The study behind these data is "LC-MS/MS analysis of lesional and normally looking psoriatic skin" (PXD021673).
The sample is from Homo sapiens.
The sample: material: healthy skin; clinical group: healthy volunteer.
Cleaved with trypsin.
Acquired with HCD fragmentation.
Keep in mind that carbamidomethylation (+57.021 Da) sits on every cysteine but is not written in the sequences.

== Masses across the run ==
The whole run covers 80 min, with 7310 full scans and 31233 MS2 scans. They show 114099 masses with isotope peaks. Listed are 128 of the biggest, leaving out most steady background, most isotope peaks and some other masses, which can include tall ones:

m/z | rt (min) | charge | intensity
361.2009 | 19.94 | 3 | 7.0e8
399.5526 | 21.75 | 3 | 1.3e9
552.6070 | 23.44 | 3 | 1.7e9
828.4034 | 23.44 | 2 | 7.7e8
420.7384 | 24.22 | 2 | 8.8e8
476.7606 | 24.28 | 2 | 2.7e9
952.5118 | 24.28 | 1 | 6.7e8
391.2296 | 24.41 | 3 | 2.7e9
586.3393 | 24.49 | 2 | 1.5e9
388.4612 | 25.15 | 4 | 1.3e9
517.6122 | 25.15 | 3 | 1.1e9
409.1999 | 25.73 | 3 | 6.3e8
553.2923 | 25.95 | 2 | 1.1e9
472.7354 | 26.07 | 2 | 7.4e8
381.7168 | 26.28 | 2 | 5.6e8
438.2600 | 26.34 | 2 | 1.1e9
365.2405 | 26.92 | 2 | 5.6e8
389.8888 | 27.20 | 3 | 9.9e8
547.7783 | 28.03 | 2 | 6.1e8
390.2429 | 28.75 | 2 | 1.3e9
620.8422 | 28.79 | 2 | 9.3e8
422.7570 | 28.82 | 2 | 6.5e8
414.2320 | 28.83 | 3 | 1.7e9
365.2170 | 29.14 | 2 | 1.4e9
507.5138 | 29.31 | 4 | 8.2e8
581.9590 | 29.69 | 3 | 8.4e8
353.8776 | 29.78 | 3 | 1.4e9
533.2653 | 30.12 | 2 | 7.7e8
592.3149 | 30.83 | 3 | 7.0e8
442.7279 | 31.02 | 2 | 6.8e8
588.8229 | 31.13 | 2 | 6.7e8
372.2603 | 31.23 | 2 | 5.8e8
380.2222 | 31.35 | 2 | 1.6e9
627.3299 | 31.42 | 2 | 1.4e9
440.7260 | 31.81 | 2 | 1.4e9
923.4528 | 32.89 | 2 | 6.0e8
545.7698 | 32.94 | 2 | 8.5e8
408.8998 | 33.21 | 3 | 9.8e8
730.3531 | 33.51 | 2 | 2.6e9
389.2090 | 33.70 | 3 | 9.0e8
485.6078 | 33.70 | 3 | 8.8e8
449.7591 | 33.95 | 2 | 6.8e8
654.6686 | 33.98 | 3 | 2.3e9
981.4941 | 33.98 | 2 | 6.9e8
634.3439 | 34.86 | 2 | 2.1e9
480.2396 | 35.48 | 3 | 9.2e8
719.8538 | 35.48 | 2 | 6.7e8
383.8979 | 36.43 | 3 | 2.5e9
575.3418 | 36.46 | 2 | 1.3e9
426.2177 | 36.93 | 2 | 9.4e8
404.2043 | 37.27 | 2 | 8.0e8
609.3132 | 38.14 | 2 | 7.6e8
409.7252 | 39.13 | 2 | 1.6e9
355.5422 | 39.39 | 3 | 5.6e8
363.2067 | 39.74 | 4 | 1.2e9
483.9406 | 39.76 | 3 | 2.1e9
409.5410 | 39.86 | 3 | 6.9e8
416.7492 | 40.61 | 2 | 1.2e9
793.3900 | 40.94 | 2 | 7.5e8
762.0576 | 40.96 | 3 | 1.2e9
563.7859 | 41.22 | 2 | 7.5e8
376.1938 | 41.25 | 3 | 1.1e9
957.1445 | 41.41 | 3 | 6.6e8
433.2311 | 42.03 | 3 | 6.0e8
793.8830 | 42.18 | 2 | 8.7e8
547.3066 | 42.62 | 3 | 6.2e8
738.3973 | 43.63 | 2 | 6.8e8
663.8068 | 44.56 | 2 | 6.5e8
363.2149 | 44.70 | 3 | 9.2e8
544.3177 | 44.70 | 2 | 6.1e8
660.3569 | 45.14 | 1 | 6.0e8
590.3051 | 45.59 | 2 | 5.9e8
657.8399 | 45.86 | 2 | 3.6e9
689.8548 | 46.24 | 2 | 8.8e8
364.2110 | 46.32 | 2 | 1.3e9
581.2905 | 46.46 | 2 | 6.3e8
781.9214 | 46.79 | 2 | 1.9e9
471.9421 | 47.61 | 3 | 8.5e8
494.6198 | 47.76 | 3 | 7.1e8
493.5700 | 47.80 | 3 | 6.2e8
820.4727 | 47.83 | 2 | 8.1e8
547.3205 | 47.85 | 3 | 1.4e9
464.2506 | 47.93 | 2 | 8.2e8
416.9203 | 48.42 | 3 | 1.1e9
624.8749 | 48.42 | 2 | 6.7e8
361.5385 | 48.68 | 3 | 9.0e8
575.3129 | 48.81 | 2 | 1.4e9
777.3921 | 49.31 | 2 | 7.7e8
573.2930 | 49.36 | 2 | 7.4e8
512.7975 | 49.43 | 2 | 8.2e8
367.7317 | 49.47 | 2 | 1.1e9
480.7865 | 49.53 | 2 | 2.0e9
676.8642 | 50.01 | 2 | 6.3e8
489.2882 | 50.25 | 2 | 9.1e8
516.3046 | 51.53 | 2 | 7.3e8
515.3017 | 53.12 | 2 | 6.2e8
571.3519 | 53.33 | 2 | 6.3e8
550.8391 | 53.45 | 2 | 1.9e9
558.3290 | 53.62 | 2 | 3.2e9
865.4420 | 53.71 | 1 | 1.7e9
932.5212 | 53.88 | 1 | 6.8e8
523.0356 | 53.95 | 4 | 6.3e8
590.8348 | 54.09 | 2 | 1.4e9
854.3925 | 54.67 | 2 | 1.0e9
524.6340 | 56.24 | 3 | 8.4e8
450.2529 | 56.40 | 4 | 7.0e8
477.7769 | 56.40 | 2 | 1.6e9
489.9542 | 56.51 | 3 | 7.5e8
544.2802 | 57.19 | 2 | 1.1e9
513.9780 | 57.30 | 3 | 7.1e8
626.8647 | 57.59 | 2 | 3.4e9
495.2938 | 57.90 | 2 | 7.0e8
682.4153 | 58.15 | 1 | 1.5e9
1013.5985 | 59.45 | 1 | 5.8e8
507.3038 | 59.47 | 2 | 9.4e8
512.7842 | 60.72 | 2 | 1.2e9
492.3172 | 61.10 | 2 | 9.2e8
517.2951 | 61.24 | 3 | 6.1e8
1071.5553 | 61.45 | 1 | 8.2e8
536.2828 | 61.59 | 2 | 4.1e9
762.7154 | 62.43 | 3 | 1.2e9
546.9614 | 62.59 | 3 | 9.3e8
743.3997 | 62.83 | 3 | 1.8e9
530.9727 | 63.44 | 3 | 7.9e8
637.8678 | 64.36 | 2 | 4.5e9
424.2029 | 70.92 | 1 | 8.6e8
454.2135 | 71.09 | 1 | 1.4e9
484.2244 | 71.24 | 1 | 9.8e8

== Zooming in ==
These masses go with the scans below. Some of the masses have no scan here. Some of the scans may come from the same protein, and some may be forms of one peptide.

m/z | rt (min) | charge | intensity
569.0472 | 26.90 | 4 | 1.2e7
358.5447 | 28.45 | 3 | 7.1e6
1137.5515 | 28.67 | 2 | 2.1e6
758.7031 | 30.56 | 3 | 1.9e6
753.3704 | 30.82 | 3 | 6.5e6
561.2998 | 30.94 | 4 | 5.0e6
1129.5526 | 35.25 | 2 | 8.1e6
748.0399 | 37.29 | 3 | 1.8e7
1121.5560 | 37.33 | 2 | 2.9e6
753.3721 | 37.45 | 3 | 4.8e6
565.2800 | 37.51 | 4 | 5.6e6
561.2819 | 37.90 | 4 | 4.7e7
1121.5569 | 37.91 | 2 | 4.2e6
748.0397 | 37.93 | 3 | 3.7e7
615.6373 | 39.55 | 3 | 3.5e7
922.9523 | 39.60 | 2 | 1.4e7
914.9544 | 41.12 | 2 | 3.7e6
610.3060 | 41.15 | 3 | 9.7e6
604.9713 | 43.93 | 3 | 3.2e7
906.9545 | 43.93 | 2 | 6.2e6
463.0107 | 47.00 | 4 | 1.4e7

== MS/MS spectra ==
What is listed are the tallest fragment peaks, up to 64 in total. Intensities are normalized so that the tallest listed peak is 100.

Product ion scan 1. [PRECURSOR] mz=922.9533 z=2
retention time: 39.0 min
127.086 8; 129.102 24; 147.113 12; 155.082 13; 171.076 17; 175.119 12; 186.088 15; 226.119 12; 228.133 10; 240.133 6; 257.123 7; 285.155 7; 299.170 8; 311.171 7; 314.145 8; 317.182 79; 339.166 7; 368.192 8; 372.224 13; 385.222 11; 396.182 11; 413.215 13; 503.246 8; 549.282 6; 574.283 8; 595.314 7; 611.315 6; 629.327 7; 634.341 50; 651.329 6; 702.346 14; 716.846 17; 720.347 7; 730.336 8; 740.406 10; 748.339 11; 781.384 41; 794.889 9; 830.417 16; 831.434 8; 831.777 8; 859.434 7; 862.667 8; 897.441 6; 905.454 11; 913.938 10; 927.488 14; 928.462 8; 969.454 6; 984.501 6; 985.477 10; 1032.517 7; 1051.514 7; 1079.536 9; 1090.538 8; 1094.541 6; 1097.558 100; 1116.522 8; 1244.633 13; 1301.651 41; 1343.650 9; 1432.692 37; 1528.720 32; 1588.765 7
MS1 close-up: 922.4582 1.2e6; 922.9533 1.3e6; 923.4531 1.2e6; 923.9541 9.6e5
Putative peptide: GQAGVMGFP(ox)GPKGAAGEP(ox)GK (prob. 0.75)
Protein: Collagen alpha-1(I) chain (COL1A1, P02452), if the peptide is right
Annotated peaks: y12 at 1097.558; y3 at 317.182; y14 at 1301.651; y15 at 1432.692; b17 at 1528.720; y1-18 at 129.102; internal P(ox)G at 171.076; y15^2 at 716.846; y18^2 at 830.417; b2 at 186.088; y10 at 927.488; y8 at 702.346; b5 at 413.215; y13 at 1244.633; internal GP at 155.082; y1 at 147.113; b8 at 748.339; b5-17 at 396.182; a5 at 385.222; internal AGV at 228.133; precursor-18^2 at 913.938; y17^2 at 794.889; y12-18 at 1079.536; y3-18 at 299.170; y5 at 503.246; b4 at 314.145; internal GP-28 at 127.086; y6 at 574.283; b8-18 at 730.336; b3 at 257.123; a8 at 720.347; y17 at 1588.765; y14^2 at 651.329; y12^2 at 549.282; y11 at 984.501

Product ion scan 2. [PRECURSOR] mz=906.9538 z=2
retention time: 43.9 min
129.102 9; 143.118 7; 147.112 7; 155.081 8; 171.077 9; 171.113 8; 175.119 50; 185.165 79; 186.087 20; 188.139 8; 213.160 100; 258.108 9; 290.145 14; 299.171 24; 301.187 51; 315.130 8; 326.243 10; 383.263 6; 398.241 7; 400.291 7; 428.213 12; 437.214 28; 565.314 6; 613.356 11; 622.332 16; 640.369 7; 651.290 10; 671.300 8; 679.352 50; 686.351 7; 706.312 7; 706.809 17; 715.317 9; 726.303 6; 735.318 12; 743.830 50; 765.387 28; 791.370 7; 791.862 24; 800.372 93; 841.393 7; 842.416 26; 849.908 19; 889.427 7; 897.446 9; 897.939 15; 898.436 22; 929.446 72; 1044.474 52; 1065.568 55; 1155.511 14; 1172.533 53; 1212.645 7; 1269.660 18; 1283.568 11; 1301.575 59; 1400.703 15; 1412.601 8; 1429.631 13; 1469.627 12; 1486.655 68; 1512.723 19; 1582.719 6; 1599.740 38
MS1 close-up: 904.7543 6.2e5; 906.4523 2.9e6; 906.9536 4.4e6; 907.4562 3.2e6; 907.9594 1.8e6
Putative peptide: IVLGQEQDSYGGKFDR via the M+1 peak (prob. 0.90)
Protein: Serum amyloid P-component (APCS, P02743)
Annotated peaks: b2 at 213.160; y14^2 at 800.372; a2 at 185.165; y8 at 929.446; y13 at 1486.655; y11 at 1301.575; y10 at 1172.533; y9 at 1044.474; y6 at 679.352; y13^2 at 743.830; y1 at 175.119; y14 at 1599.740; y3 at 437.214; y7 at 842.416; y14-17^2 at 791.862; internal LGQ at 299.171; precursor-17^2 iso1 at 898.436; internal GQ at 186.087; y15^2 at 849.908; y12-17^2 at 706.809; y5 at 622.332; precursor-17^2 at 897.939; y10-17 at 1155.511; y2 at 290.145; y12 at 1429.631; y13-17^2 at 735.318; y13-17 at 1469.627; internal LGQE at 428.213; y11-18 at 1283.568; b3 at 326.243; y11^2 at 651.290; y12^2 at 715.317; internal QE at 258.108; precursor-18^2 at 897.446; internal GQE at 315.130; y12-17 at 1412.601; internal LG at 171.113; y14-18^2 at 791.370; b6 at 640.369; internal VLGQ at 398.241; y15-17^2 at 841.393; internal LG-28 at 143.118; y12-18^2 at 706.312; y4 at 565.314; y14-17 at 1582.719; b4 at 383.263

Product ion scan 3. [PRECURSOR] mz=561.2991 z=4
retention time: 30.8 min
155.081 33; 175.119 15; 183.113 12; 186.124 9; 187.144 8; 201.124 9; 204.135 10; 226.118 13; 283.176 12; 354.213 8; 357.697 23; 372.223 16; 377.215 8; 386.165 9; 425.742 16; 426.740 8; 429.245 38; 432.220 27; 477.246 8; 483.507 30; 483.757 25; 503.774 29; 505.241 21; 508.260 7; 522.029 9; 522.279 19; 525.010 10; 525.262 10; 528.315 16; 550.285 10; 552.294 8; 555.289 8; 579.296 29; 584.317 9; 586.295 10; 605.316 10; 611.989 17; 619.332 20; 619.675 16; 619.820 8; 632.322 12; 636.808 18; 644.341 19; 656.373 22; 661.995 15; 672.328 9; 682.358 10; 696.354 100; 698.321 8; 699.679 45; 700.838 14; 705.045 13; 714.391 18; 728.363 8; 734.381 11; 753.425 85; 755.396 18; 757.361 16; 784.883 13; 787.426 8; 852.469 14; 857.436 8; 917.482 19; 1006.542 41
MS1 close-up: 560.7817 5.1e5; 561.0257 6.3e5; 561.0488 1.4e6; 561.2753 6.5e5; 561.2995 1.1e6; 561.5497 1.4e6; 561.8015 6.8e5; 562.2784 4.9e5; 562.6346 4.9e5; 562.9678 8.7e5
Putative peptide: GAAGEPGKAGERGVPGPPGAVGPAGK via the M+1 peak (prob. 0.90)
Protein: Collagen alpha-1(I) chain (COL1A1, P02452)
Annotated peaks: b16^2 at 696.354; y9 at 753.425; y5 at 429.245; y8 at 656.373; y16-18^2 at 714.391; y4 at 372.223; y6 at 528.315; y10^2 at 425.742; y24^3 at 705.045; internal PGA at 226.118; internal PGK at 283.176; y2 at 204.135; y2-18 at 186.124; b5 at 386.165; internal PGPPGA at 477.246; b20^2 at 857.436; y4-18 at 354.213; y9^2 at 377.215; y18^2 at 787.426

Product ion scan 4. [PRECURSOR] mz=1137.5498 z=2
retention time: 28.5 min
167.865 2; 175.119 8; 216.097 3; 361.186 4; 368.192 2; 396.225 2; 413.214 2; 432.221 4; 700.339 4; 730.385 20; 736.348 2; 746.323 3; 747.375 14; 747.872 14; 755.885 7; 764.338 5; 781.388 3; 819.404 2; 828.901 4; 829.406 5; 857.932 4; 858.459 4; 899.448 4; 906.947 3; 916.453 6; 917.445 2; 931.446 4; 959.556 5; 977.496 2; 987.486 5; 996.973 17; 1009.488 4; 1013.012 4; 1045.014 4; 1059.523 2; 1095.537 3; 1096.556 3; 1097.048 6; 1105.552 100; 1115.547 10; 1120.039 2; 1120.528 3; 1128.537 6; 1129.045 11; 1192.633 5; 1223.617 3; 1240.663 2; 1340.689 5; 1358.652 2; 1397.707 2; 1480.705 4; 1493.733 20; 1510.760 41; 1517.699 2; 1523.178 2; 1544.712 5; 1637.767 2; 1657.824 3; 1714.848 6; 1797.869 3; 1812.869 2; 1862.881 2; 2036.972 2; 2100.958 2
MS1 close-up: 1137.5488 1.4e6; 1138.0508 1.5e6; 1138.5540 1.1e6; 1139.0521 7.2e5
Putative peptide: GQAGVM(ox)GFP(ox)GPKGAAGEP(ox)GKAGER (prob. 0.75)
Protein: Collagen alpha-1(I) chain (COL1A1, P02452), if the peptide is right
Annotated peaks: precursor-64^2 at 1105.552; y16 at 1510.760; y7 at 730.385; y16-17 at 1493.733; y16-17^2 iso1 at 747.872; y16-17^2 at 747.375; precursor-17^2 at 1129.045; y12 at 1115.547; y1 at 175.119; y16^2 at 755.885; y18 at 1714.848; y9 at 916.453; precursor-18^2 at 1128.537; y10 at 987.486; b8 at 764.338; y14 at 1340.689; b17 at 1544.712; y19^2 at 931.446; b8-64 at 700.339; y22^2 at 1045.014; y18^2 at 857.932; y22-64^2 at 1013.012; y4 at 432.221; y19-64^2 at 899.448; y21^2 at 1009.488; y3 at 361.186; b8-18 at 746.323; y17 at 1657.824; b14-64 at 1223.617; b5 at 413.214; y21-64^2 at 977.496; y15 at 1397.707; a8 at 736.348; internal P(ox)GPK at 396.225; b15 at 1358.652

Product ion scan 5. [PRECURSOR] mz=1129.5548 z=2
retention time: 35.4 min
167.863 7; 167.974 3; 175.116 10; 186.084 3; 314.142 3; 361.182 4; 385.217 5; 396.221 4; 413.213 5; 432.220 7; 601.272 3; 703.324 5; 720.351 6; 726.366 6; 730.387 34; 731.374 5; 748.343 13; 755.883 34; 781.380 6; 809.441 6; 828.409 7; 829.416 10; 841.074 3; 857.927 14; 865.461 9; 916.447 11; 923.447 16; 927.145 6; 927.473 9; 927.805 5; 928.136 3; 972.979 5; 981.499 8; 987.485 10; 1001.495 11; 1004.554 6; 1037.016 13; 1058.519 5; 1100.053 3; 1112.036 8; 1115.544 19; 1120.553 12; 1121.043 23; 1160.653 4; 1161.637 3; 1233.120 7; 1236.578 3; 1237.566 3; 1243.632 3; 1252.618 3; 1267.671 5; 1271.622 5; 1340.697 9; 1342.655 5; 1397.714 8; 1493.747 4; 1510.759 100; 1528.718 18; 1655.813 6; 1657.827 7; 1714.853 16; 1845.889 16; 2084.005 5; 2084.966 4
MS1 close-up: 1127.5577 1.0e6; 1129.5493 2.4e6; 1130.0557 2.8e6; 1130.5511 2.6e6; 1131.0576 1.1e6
Putative peptide: GQAGVMGFP(ox)GPKGAAGEP(ox)GKAGER (prob. 0.75)
Protein: Collagen alpha-1(I) chain (COL1A1, P02452), if the peptide is right
Annotated peaks: y16 at 1510.759; y7 at 730.387; y16^2 at 755.883; precursor-17^2 at 1121.043; y12 at 1115.544; b17 at 1528.718; y18 at 1714.853; y19 at 1845.889; y19^2 at 923.447; y18^2 at 857.927; b8 at 748.343; y22^2 at 1037.016; precursor-18^2 at 1120.553; y21^2 at 1001.495; y9 at 916.447; y1 at 175.116; y10 at 987.485; y17^2 at 829.416; y14 at 1340.697; y15 at 1397.714; y17 at 1657.827; y4 at 432.220; a8 at 720.351; b5 at 413.213; b14 at 1271.622; y20^2 at 972.979; b23 at 2084.005; b15 at 1342.655; y11 at 1058.519; a5 at 385.217; y3 at 361.182; y16-17 at 1493.747; internal P(ox)GPK at 396.221; b2 at 186.084; y13 at 1243.632; b7 at 601.272; b4 at 314.142

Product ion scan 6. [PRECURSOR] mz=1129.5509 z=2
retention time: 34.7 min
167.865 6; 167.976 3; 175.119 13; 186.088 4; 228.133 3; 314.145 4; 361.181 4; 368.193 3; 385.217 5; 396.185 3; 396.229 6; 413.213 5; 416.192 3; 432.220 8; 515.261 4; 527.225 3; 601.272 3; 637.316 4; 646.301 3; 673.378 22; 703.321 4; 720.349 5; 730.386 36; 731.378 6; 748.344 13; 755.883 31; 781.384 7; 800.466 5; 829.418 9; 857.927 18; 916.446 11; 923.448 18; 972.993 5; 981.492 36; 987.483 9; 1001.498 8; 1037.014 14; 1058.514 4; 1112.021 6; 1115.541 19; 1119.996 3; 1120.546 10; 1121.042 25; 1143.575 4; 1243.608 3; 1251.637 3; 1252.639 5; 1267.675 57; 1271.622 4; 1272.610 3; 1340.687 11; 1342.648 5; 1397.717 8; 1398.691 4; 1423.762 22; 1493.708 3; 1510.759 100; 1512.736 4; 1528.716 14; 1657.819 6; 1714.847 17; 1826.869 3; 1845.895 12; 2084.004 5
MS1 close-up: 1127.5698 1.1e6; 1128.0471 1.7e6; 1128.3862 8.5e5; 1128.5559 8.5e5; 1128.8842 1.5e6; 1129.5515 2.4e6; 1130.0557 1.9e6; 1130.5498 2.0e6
Putative peptide: GQAGVMGFP(ox)GPKGAAGEP(ox)GKAGER (prob. 0.75)
Protein: Collagen alpha-1(I) chain (COL1A1, P02452), if the peptide is right
Annotated peaks: y16 at 1510.759; y7 at 730.386; y16^2 at 755.883; precursor-17^2 at 1121.042; y12 at 1115.541; y18^2 at 857.927; y19^2 at 923.448; y18 at 1714.847; b17 at 1528.716; y22^2 at 1037.014; y1 at 175.119; b8 at 748.344; y19 at 1845.895; y14 at 1340.687; y9 at 916.446; precursor-18^2 at 1120.546; y17^2 at 829.418; y10 at 987.483; y21^2 at 1001.498; y4 at 432.220; y15 at 1397.717; y17 at 1657.819; a8 at 720.349; b5 at 413.213; b15 at 1342.648; b23 at 2084.004; a5 at 385.217; y20^2 at 972.993; b12 at 1143.575; b4 at 314.145; b2 at 186.088; y11 at 1058.514; y3 at 361.181; b14 at 1271.622; b7 at 601.272; b20 at 1826.869; internal AGV at 228.133; b5-17 at 396.185; b6-17 at 527.225

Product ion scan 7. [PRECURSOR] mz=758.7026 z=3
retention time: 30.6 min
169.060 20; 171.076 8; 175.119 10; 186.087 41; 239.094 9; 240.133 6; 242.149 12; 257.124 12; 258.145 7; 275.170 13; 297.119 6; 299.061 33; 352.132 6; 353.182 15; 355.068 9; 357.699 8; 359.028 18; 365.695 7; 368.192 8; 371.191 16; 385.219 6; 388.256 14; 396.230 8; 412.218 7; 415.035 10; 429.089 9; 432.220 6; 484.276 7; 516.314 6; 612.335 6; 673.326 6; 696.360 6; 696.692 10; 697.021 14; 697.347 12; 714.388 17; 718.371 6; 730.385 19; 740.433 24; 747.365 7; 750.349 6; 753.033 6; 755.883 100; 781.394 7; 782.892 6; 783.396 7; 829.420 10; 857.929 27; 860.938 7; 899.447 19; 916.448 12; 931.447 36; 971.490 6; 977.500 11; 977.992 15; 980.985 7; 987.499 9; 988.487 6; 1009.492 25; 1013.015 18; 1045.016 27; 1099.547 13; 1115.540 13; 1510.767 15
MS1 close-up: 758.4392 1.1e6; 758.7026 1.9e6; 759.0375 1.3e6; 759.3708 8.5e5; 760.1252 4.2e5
Putative peptide: GQAGVM(ox)GFP(ox)GPKGAAGEP(ox)GKAGER (prob. 0.70)
Protein: Collagen alpha-1(I) chain (COL1A1, P02452), if the peptide is right
Annotated peaks: y16^2 at 755.883; b2 at 186.087; y19^2 at 931.447; y18^2 at 857.929; y22^2 at 1045.016; y21^2 at 1009.492; b2-17 at 169.060; y7 at 730.385; y19-64^2 at 899.447; y22-64^2 at 1013.015; y16 at 1510.767; y12 at 1115.540; y9 at 916.448; b3 at 257.124; y17^2 at 829.420; y1 at 175.119; internal P(ox)G at 171.076; y7^2 at 365.695; y16-17^2 at 747.365; y20^2 at 980.985; precursor-17^3 at 753.033; y4 at 432.220; b4-17 at 297.119; internal M(ox)GF at 352.132; y21^3 at 673.326

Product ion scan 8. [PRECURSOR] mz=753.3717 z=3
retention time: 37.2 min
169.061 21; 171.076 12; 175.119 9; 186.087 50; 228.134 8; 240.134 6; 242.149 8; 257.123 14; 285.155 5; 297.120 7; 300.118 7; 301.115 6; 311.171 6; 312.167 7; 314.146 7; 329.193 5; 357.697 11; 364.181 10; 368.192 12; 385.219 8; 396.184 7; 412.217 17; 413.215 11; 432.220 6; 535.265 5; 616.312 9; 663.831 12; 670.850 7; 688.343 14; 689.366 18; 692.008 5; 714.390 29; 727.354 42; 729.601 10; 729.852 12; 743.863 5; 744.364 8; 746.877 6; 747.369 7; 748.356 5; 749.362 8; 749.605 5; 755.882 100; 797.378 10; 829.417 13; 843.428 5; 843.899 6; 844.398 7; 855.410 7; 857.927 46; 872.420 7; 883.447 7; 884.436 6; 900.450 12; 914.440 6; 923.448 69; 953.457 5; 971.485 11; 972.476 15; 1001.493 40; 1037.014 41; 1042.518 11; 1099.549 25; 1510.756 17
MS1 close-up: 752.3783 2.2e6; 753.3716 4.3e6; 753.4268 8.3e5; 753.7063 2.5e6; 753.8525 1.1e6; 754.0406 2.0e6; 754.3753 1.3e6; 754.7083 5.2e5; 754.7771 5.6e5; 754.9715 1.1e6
Putative peptide: GQAGVMGFP(ox)GP(ox)KGAAGEPGKAGER (prob. 0.75)
Protein: Collagen alpha-1(I) chain (COL1A1, P02452), if the peptide is right
Annotated peaks: y16^2 at 755.882; y19^2 at 923.448; b2 at 186.087; y18^2 at 857.927; y22^2 at 1037.014; y21^2 at 1001.493; y7 at 714.390; y12 at 1099.549; b2-17 at 169.061; y16 at 1510.756; internal P(ox)GP(ox)K at 412.217; b3 at 257.123; y17^2 at 829.417; internal P(ox)G at 171.076; y9 at 900.450; y11 at 1042.518; y7^2 at 357.697; b5 at 413.215; y10 at 971.485; y1 at 175.119; a5 at 385.219; internal P(ox)K at 242.149; internal AGV at 228.134; b5-17 at 396.184; b4 at 314.146; y14^2 at 670.850; b4-17 at 297.120; precursor-18^3 at 747.369; y4 at 432.220; y16-18^2 at 746.877; y19-18^2 at 914.440; y8 at 843.428

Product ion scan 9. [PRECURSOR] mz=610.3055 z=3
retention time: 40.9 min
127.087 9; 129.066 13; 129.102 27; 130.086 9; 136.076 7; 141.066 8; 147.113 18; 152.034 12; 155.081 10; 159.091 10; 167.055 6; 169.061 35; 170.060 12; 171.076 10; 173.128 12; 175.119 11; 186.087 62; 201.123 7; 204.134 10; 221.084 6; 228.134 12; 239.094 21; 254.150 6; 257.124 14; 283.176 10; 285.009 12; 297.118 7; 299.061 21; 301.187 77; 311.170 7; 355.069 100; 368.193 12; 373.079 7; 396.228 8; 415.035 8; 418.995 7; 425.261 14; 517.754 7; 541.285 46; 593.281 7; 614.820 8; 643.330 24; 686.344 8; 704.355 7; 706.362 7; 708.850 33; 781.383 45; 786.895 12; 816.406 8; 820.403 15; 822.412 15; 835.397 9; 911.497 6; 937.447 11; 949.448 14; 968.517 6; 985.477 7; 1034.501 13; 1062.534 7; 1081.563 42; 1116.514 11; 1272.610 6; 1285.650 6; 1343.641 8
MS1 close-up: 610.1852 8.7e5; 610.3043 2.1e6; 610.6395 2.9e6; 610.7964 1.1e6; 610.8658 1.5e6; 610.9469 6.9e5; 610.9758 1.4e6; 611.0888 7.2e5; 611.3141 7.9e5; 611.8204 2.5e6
Putative peptide: GQAGVMGFP(ox)GPKGAAGEPGK (prob. 0.99)
Protein: Collagen alpha-1(I) chain (COL1A1, P02452)
Annotated peaks: y3 at 301.187; b2 at 186.087; y12^2 at 541.285; y12 at 1081.563; b2-17 at 169.061; y15^2 at 708.850; y1-18 at 129.102; y14^2 at 643.330; y1 at 147.113; y18^2 at 822.412; b3 at 257.124; internal AG at 129.066; internal AGV at 228.134; y17^2 at 786.895; internal GP at 155.081; y2 at 204.134; y3-18 at 283.176; internal P(ox)G at 171.076; internal GP-28 at 127.087; y1-17 at 130.086; y8 at 686.344; y13^2 at 614.820; b4-17 at 297.118; y11 at 968.517; y14 at 1285.650; y10 at 911.497

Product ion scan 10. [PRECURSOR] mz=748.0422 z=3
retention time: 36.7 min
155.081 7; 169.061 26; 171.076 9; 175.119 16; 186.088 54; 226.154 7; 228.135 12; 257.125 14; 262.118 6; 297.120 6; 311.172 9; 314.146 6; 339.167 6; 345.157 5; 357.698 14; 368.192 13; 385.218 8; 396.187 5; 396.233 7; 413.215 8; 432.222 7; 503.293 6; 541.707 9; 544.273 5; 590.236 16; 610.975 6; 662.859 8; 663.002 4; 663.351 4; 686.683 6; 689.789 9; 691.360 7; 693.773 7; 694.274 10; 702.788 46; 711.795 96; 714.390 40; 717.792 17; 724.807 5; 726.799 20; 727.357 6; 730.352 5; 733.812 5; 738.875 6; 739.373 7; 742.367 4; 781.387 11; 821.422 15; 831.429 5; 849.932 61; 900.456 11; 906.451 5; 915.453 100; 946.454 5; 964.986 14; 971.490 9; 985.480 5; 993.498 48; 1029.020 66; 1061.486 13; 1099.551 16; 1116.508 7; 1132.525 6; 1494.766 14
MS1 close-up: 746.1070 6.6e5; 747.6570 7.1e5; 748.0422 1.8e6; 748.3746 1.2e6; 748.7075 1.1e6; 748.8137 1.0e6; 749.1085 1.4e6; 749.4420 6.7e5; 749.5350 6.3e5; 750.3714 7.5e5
Against scan 9, this peptide measures about 413.21 Da heavier. The peaks in common include scan 9's b2 and b3. Shifted by that mass, divided by the ion's charge: that scan's y3 to 714.390 (y7 here), y8 to 1099.551 (y12 here), y12 to 1494.766 (y16 here), y13^2 to 821.422 (y17^2 here), y14^2 to 849.932 (y18^2 here).
Putative peptide: GQAGVMGFP(ox)GPKGAAGEPGKAGER (prob. 0.99)
Protein: Collagen alpha-1(I) chain (COL1A1, P02452)
Annotated peaks: y19^2 at 915.453; y22^2 at 1029.020; y18^2 at 849.932; b2 at 186.088; y21^2 at 993.498; y7 at 714.390; b2-17 at 169.061; y1 at 175.119; y12 at 1099.551; y17^2 at 821.422; y20^2 at 964.986; b3 at 257.125; y16 at 1494.766; y7^2 at 357.698; internal AGV at 228.135; y9 at 900.456; internal P(ox)G at 171.076; y10 at 971.490; y14^2 at 662.859; b5 at 413.215; a5 at 385.218; y15^2 at 691.360; y4 at 432.222; internal PK at 226.154; internal GP at 155.081; y16-17^2 at 739.373; b4 at 314.146; b4-17 at 297.120; y16-18^2 at 738.875; b5-17 at 396.187; internal GVMG at 345.157; y19-18^2 at 906.451; precursor-17^3 at 742.367

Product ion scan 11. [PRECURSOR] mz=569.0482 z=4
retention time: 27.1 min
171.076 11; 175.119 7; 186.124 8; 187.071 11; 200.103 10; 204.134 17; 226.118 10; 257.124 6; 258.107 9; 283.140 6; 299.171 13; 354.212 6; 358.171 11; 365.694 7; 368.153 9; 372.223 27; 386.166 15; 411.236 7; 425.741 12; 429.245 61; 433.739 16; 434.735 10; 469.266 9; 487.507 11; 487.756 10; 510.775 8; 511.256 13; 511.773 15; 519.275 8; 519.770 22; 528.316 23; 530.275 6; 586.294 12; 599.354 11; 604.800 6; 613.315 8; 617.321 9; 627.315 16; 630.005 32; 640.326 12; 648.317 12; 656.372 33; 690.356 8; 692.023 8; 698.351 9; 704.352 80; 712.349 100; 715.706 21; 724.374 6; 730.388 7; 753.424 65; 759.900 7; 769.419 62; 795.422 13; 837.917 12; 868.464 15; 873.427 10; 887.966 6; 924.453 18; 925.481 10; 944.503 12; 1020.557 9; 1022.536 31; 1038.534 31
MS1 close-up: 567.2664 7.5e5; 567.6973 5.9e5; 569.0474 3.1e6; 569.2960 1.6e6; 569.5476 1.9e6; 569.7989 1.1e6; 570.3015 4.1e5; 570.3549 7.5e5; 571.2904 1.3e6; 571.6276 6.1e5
Putative peptide: GAAGEP(ox)GKAGERGVPGPP(ox)GAVGPAGK (prob. 0.45) / GAAGEP(ox)GKAGERGVP(ox)GPPGAVGPAGK (prob. 0.25)
The doubt is over which residue is modified.
Protein: Collagen alpha-1(I) chain (COL1A1, P02452), if the peptide is right
Annotated peaks for the first candidate: b16^2 at 704.352; y9 at 769.419; y5 at 429.245; y8 at 656.372; y21^3 at 630.005; y4 at 372.223; y6 at 528.316; y24^3 at 715.706; y2 at 204.134; b14^2 at 627.315; y10^2 at 433.739; b5 at 386.166; y18^2 at 795.422; internal P(ox)GK at 299.171; y21^2 at 944.503; b19^2 at 837.917; internal P(ox)G at 171.076; internal GE at 187.071; a5 at 358.171; y7 at 599.354; b20^2 at 873.427; b3 at 200.103; internal GPA at 226.118; internal AGE at 258.107; b5-18 at 368.153; y23^4 at 519.275; y2-18 at 186.124; y12^2 at 510.775; y23^3 at 692.023; y17^2 at 759.900; y4-18 at 354.212; internal GPAG at 283.140; b4 at 257.124

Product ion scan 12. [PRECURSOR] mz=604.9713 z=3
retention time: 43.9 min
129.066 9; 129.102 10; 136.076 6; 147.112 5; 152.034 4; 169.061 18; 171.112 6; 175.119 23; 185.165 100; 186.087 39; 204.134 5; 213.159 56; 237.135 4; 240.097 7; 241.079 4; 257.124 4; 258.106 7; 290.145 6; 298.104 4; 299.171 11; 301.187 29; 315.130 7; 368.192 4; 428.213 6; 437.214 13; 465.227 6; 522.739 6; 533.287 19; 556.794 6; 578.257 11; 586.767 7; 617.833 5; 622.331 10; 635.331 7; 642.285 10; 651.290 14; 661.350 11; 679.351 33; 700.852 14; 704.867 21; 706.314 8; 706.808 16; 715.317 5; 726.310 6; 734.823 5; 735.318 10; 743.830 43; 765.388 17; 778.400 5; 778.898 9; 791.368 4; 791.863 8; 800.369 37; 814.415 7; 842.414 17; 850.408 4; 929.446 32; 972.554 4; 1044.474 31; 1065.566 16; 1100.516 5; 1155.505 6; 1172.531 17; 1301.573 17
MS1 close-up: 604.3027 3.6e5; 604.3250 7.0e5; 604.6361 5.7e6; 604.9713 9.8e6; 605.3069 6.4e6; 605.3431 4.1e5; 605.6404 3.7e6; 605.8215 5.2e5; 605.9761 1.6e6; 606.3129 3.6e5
Relative to scan 9, this peptide measures about 16.00 Da lighter. Shared peaks include scan 9's b2, b3, y1, y2 and y3. Shifted by that mass, divided by the ion's charge: that scan's y12 to 1065.566, y12^2 to 533.287, y14^2 to 635.331, y15^2 to 700.852, y17^2 to 778.898.
Putative peptide: GQAGVMGFPGPKGAAGEPGK (prob. 0.90)
Protein: Collagen alpha-1(I) chain (COL1A1, P02452)
Annotated peaks: b2 at 186.087; y3 at 301.187; y12^2 at 533.287; b2-17 at 169.061; y12 at 1065.566; y15^2 at 700.852; y1-18 at 129.102; y17^2 at 778.898; y14^2 at 635.331; b3-17 at 240.097; y18^2 at 814.415; internal AGE at 258.106; y1 at 147.112; y2 at 204.134; b3 at 257.124
Looks chimeric with: IVLGQEQDSYGGKFDR (3+, m/z 604.64): y1 at 175.119; b2 at 213.159; y2 at 290.145; y3 at 437.214; y5 at 622.331; y6 at 679.351; y7 at 842.414; y8 at 929.446; y9 at 1044.474; y10 at 1172.531; y11 at 1301.573

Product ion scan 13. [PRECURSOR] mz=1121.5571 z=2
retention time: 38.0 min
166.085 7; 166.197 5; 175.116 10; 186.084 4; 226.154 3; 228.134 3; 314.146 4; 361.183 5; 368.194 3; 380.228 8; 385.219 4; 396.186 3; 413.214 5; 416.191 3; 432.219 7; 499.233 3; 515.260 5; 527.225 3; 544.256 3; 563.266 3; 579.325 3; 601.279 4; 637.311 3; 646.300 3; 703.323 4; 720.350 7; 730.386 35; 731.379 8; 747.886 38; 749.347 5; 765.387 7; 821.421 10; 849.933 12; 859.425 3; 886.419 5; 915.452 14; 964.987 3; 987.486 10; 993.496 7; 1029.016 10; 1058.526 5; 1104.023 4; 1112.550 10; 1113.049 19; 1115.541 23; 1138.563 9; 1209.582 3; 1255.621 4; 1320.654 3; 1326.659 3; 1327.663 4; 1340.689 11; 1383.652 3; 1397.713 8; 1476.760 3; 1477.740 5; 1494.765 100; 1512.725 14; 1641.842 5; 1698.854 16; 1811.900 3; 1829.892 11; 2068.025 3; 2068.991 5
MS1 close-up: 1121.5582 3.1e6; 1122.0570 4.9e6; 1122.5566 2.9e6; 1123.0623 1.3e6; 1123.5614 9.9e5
Same neutral mass as scan 10, at another charge. A modification may sit on another residue here, which would move the fragments between the two sites. The peaks in common include scan 10's y4, y16, y17^2, y18^2, y19^2, y20^2, y21^2 and y22^2.
Putative peptide: GQAGVMGFPGPKGAAGEP(ox)GKAGER (prob. 0.99)
Protein: Collagen alpha-1(I) chain (COL1A1, P02452)
Annotated peaks: y16 at 1494.765; y16^2 at 747.886; y7 at 730.386; y12 at 1115.541; precursor-17^2 at 1113.049; y18 at 1698.854; y19^2 at 915.452; b17 at 1512.725; y18^2 at 849.933; y14 at 1340.689; y19 at 1829.892; y22^2 at 1029.016; y10 at 987.486; y17^2 at 821.421; precursor-18^2 at 1112.550; y15 at 1397.713; internal PGPK at 380.228; y21^2 at 993.496; y4 at 432.219; y16-17 at 1477.740; b5 at 413.214; y17 at 1641.842; y3 at 361.183; y11 at 1058.526; a5 at 385.219; b4 at 314.146; b14 at 1255.621; b7 at 601.279; b15 iso1 at 1327.663; b15 at 1326.659; internal AGV at 228.134; y20^2 at 964.987; b6 at 544.256; y8 at 859.425; y19-18 at 1811.900; internal PK at 226.154; y16-18 at 1476.760; b6-17 at 527.225; b5-17 at 396.186

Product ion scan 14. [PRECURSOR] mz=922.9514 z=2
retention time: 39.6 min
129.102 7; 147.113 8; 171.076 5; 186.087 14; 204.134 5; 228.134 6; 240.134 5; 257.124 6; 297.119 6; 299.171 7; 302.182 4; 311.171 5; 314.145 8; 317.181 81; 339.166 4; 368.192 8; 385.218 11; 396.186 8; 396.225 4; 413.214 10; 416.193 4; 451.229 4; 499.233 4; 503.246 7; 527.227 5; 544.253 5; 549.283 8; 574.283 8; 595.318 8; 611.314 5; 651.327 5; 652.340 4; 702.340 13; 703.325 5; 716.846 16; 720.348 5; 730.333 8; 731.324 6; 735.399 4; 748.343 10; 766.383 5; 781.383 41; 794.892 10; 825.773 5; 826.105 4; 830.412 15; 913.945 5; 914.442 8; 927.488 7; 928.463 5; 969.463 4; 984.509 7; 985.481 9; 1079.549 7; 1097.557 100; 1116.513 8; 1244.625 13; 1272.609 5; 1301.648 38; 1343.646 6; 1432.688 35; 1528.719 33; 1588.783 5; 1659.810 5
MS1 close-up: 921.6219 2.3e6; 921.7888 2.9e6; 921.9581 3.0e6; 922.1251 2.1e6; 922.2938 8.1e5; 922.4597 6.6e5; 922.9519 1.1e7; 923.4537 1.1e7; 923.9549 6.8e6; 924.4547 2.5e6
Against scan 9, the neutral mass is about 15.99 Da heavier. Recurring here: scan 9's b2, b3, y1 and y2. Moved by the same mass: that scan's y3 to 317.181, y8 to 702.340, y10 to 927.488, y11 to 984.509, y12 to 1097.557.
Putative peptide: GQAGVMGFP(ox)GPKGAAGEP(ox)GK (prob. 0.90)
Protein: Collagen alpha-1(I) chain (COL1A1, P02452)
Annotated peaks: y12 at 1097.557; y3 at 317.181; y14 at 1301.648; y15 at 1432.688; b17 at 1528.719; y15^2 at 716.846; y18^2 at 830.412; b2 at 186.087; y8 at 702.340; y13 at 1244.625; a5 at 385.218; b5 at 413.214; y17^2 at 794.892; b8 at 748.343; y1 at 147.113; y6 at 574.283; b8-18 at 730.333; y12^2 at 549.283; b4 at 314.145; b5-17 at 396.186; precursor-17^2 at 914.442; y1-18 at 129.102; y10 at 927.488; y11 at 984.509; y5 at 503.246; y3-18 at 299.171; y12-18 at 1079.549; b3 at 257.124; b8-17 at 731.324; internal AGV at 228.134; b4-17 at 297.119; a8 at 720.348; y18 at 1659.810; y17 at 1588.783; y14^2 at 651.327; y2 at 204.134; b6-17 at 527.227; y16^2 at 766.383; b6 at 544.253; precursor-18^2 at 913.945; internal P(ox)G at 171.076; internal P(ox)GPK at 396.225

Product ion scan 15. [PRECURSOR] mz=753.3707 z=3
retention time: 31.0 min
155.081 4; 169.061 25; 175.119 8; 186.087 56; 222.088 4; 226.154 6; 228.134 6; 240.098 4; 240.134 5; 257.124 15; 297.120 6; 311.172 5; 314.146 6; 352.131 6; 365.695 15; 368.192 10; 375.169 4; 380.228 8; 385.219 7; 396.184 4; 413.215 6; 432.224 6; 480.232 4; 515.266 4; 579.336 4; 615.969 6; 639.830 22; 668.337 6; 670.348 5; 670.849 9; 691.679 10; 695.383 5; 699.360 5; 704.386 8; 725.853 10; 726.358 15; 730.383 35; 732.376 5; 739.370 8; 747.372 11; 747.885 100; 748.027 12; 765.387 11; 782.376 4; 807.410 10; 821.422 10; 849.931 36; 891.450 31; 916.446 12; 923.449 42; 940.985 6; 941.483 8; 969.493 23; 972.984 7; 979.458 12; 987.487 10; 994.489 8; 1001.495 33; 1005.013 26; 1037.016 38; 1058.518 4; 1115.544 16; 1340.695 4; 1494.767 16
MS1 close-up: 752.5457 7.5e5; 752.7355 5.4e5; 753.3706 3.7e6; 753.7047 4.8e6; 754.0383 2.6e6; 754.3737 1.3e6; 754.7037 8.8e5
Relative to scan 10, this peptide measures about 15.99 Da heavier. The peaks in common include that scan's b3, b4, b5, y1, y4, y16, y17^2 and y18^2. Moved by the same mass, divided by the ion's charge: that scan's y7 to 730.383, y7^2 to 365.695, y9 to 916.446, y10 to 987.487, y12 to 1115.544.
Putative peptide: GQAGVM(ox)GFPGPKGAAGEP(ox)GKAGER (prob. 0.75)
Protein: Collagen alpha-1(I) chain (COL1A1, P02452), if the peptide is right
Annotated peaks: y16^2 at 747.885; b2 at 186.087; y19^2 at 923.449; y22^2 at 1037.016; y18^2 at 849.931; y7 at 730.383; y21^2 at 1001.495; y19-64^2 at 891.450; y22-64^2 at 1005.013; b2-17 at 169.061; y21-64^2 at 969.493; y12 at 1115.544; y16 at 1494.767; b3 at 257.124; y7^2 at 365.695; y9 at 916.446; precursor-18^3 at 747.372; y10 at 987.487; y17^2 at 821.422; y22^3 at 691.679; y14^2 at 670.849; y20-64^2 iso1 at 941.483; y1 at 175.119; internal PGPK at 380.228; y16-17^2 at 739.370; y20^2 at 972.984; a5 at 385.219; internal PK at 226.154; y4 at 432.224; b4 at 314.146; internal AGV at 228.134; b4-17 at 297.120; y20-64^2 at 940.985; b5 at 413.215; internal M(ox)GF at 352.131; y15^2 at 699.360; internal PG at 155.081; b5-17 at 396.184; internal AGVM(ox) at 375.169; y11 at 1058.518; b3-17 at 240.098; y14 at 1340.695

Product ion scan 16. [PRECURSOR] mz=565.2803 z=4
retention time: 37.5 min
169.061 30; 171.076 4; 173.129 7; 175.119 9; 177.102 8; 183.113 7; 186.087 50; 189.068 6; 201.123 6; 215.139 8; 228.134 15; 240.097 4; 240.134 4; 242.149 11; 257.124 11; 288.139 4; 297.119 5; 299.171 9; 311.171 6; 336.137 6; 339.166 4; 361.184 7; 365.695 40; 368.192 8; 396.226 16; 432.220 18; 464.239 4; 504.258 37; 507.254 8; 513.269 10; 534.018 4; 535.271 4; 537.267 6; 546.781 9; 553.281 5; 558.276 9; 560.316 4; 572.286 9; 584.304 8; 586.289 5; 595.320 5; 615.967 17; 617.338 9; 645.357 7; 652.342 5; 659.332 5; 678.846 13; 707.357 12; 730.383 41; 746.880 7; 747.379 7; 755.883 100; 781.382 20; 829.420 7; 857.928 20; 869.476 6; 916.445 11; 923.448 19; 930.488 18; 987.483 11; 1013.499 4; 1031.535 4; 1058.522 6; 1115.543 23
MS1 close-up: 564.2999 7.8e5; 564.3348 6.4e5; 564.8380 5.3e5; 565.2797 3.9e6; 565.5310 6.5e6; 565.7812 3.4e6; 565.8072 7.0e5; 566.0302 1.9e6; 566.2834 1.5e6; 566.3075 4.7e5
Relative to scan 10, this peptide measures about 15.99 Da heavier. The peaks in common include that scan's b2, b3, y1 and y4. Moved by the same mass, divided by the ion's charge: that scan's y7 to 730.383, y7^2 to 365.695, y9 to 916.445, y10 to 987.483, y12 to 1115.543.
Putative peptide: GQAGVMGFPGP(ox)KGAAGEP(ox)GKAGER (prob. 0.70) / GQAGVMGFP(ox)GPKGAAGEP(ox)GKAGER (prob. 0.05)
The doubt is over which residue is modified.
Protein: Collagen alpha-1(I) chain (COL1A1, P02452), if the peptide is right
Annotated peaks for the first candidate: y16^2 at 755.883; b2 at 186.087; y7 at 730.383; y7^2 at 365.695; y16^3 at 504.258; b2-17 at 169.061; y12 at 1115.543; y18^2 at 857.928; y19^2 at 923.448; y4 at 432.220; y19^3 at 615.967; internal PGP(ox)K at 396.226; internal AGV at 228.134; y14^2 at 678.846; y15^2 at 707.357; y9 at 916.445; b3 at 257.124; y10 at 987.483; internal P(ox)K at 242.149; y1 at 175.119; internal GP(ox)K at 299.171; y12^2 at 558.276; b12^2 at 572.286; y6 at 617.338; y16-18^2 iso1 at 747.379; y16-18^2 at 746.880; y3 at 361.184; y17^2 at 829.420; y11 at 1058.522; internal MGF at 336.137; internal MG at 189.068; y17^3 at 553.281; b4-17 at 297.119; y5 at 560.316; b3-17 at 240.097; internal GP(ox) at 171.076; internal GVM at 288.139

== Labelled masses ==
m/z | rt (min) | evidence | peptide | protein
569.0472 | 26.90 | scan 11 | GAAGEP(ox)GKAGERGVPGPP(ox)GAVGPAGK (only a guess) | COL1A1, if the peptide is right
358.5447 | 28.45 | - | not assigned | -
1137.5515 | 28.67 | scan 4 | GQAGVM(ox)GFP(ox)GPKGAAGEP(ox)GKAGER (uncertain) | COL1A1, if the peptide is right
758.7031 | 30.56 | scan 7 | GQAGVM(ox)GFP(ox)GPKGAAGEP(ox)GKAGER (uncertain) | COL1A1, if the peptide is right
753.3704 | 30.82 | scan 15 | GQAGVM(ox)GFPGPKGAAGEP(ox)GKAGER (uncertain) | COL1A1, if the peptide is right
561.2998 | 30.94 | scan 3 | GAAGEPGKAGERGVPGPPGAVGPAGK via the M+1 peak | COL1A1
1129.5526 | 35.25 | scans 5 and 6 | GQAGVMGFP(ox)GPKGAAGEP(ox)GKAGER (uncertain) | COL1A1, if the peptide is right
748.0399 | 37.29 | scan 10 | GQAGVMGFP(ox)GPKGAAGEPGKAGER | COL1A1
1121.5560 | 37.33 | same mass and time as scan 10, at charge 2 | GQAGVMGFP(ox)GPKGAAGEPGKAGER | COL1A1
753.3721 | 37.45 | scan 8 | GQAGVMGFP(ox)GP(ox)KGAAGEPGKAGER (uncertain) | COL1A1, if the peptide is right
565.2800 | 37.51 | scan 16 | GQAGVMGFPGP(ox)KGAAGEP(ox)GKAGER (uncertain) | COL1A1, if the peptide is right
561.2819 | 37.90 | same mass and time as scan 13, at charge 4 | GQAGVMGFPGPKGAAGEP(ox)GKAGER | COL1A1
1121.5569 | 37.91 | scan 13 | GQAGVMGFPGPKGAAGEP(ox)GKAGER | COL1A1
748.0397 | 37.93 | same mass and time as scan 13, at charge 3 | GQAGVMGFPGPKGAAGEP(ox)GKAGER | COL1A1
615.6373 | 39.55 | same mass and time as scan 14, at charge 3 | GQAGVMGFP(ox)GPKGAAGEP(ox)GK | COL1A1
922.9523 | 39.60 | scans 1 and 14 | GQAGVMGFP(ox)GPKGAAGEP(ox)GK | COL1A1
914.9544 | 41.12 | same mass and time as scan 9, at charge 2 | GQAGVMGFP(ox)GPKGAAGEPGK | COL1A1
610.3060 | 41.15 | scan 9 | GQAGVMGFP(ox)GPKGAAGEPGK | COL1A1
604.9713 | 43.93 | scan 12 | GQAGVMGFPGPKGAAGEPGK | COL1A1
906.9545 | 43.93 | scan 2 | IVLGQEQDSYGGKFDR via the M+1 peak | APCS
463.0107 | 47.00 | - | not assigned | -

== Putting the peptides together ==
- Scans 3, 9, 10, 12, 13 and 14: 3 peptides of Collagen alpha-1(I) chain (COL1A1, P02452). These scans cover residues 575-612 of its 1464 residues. Scans 1, 4, 5, 6, 7, 8, 11, 15 and 16 may belong here too.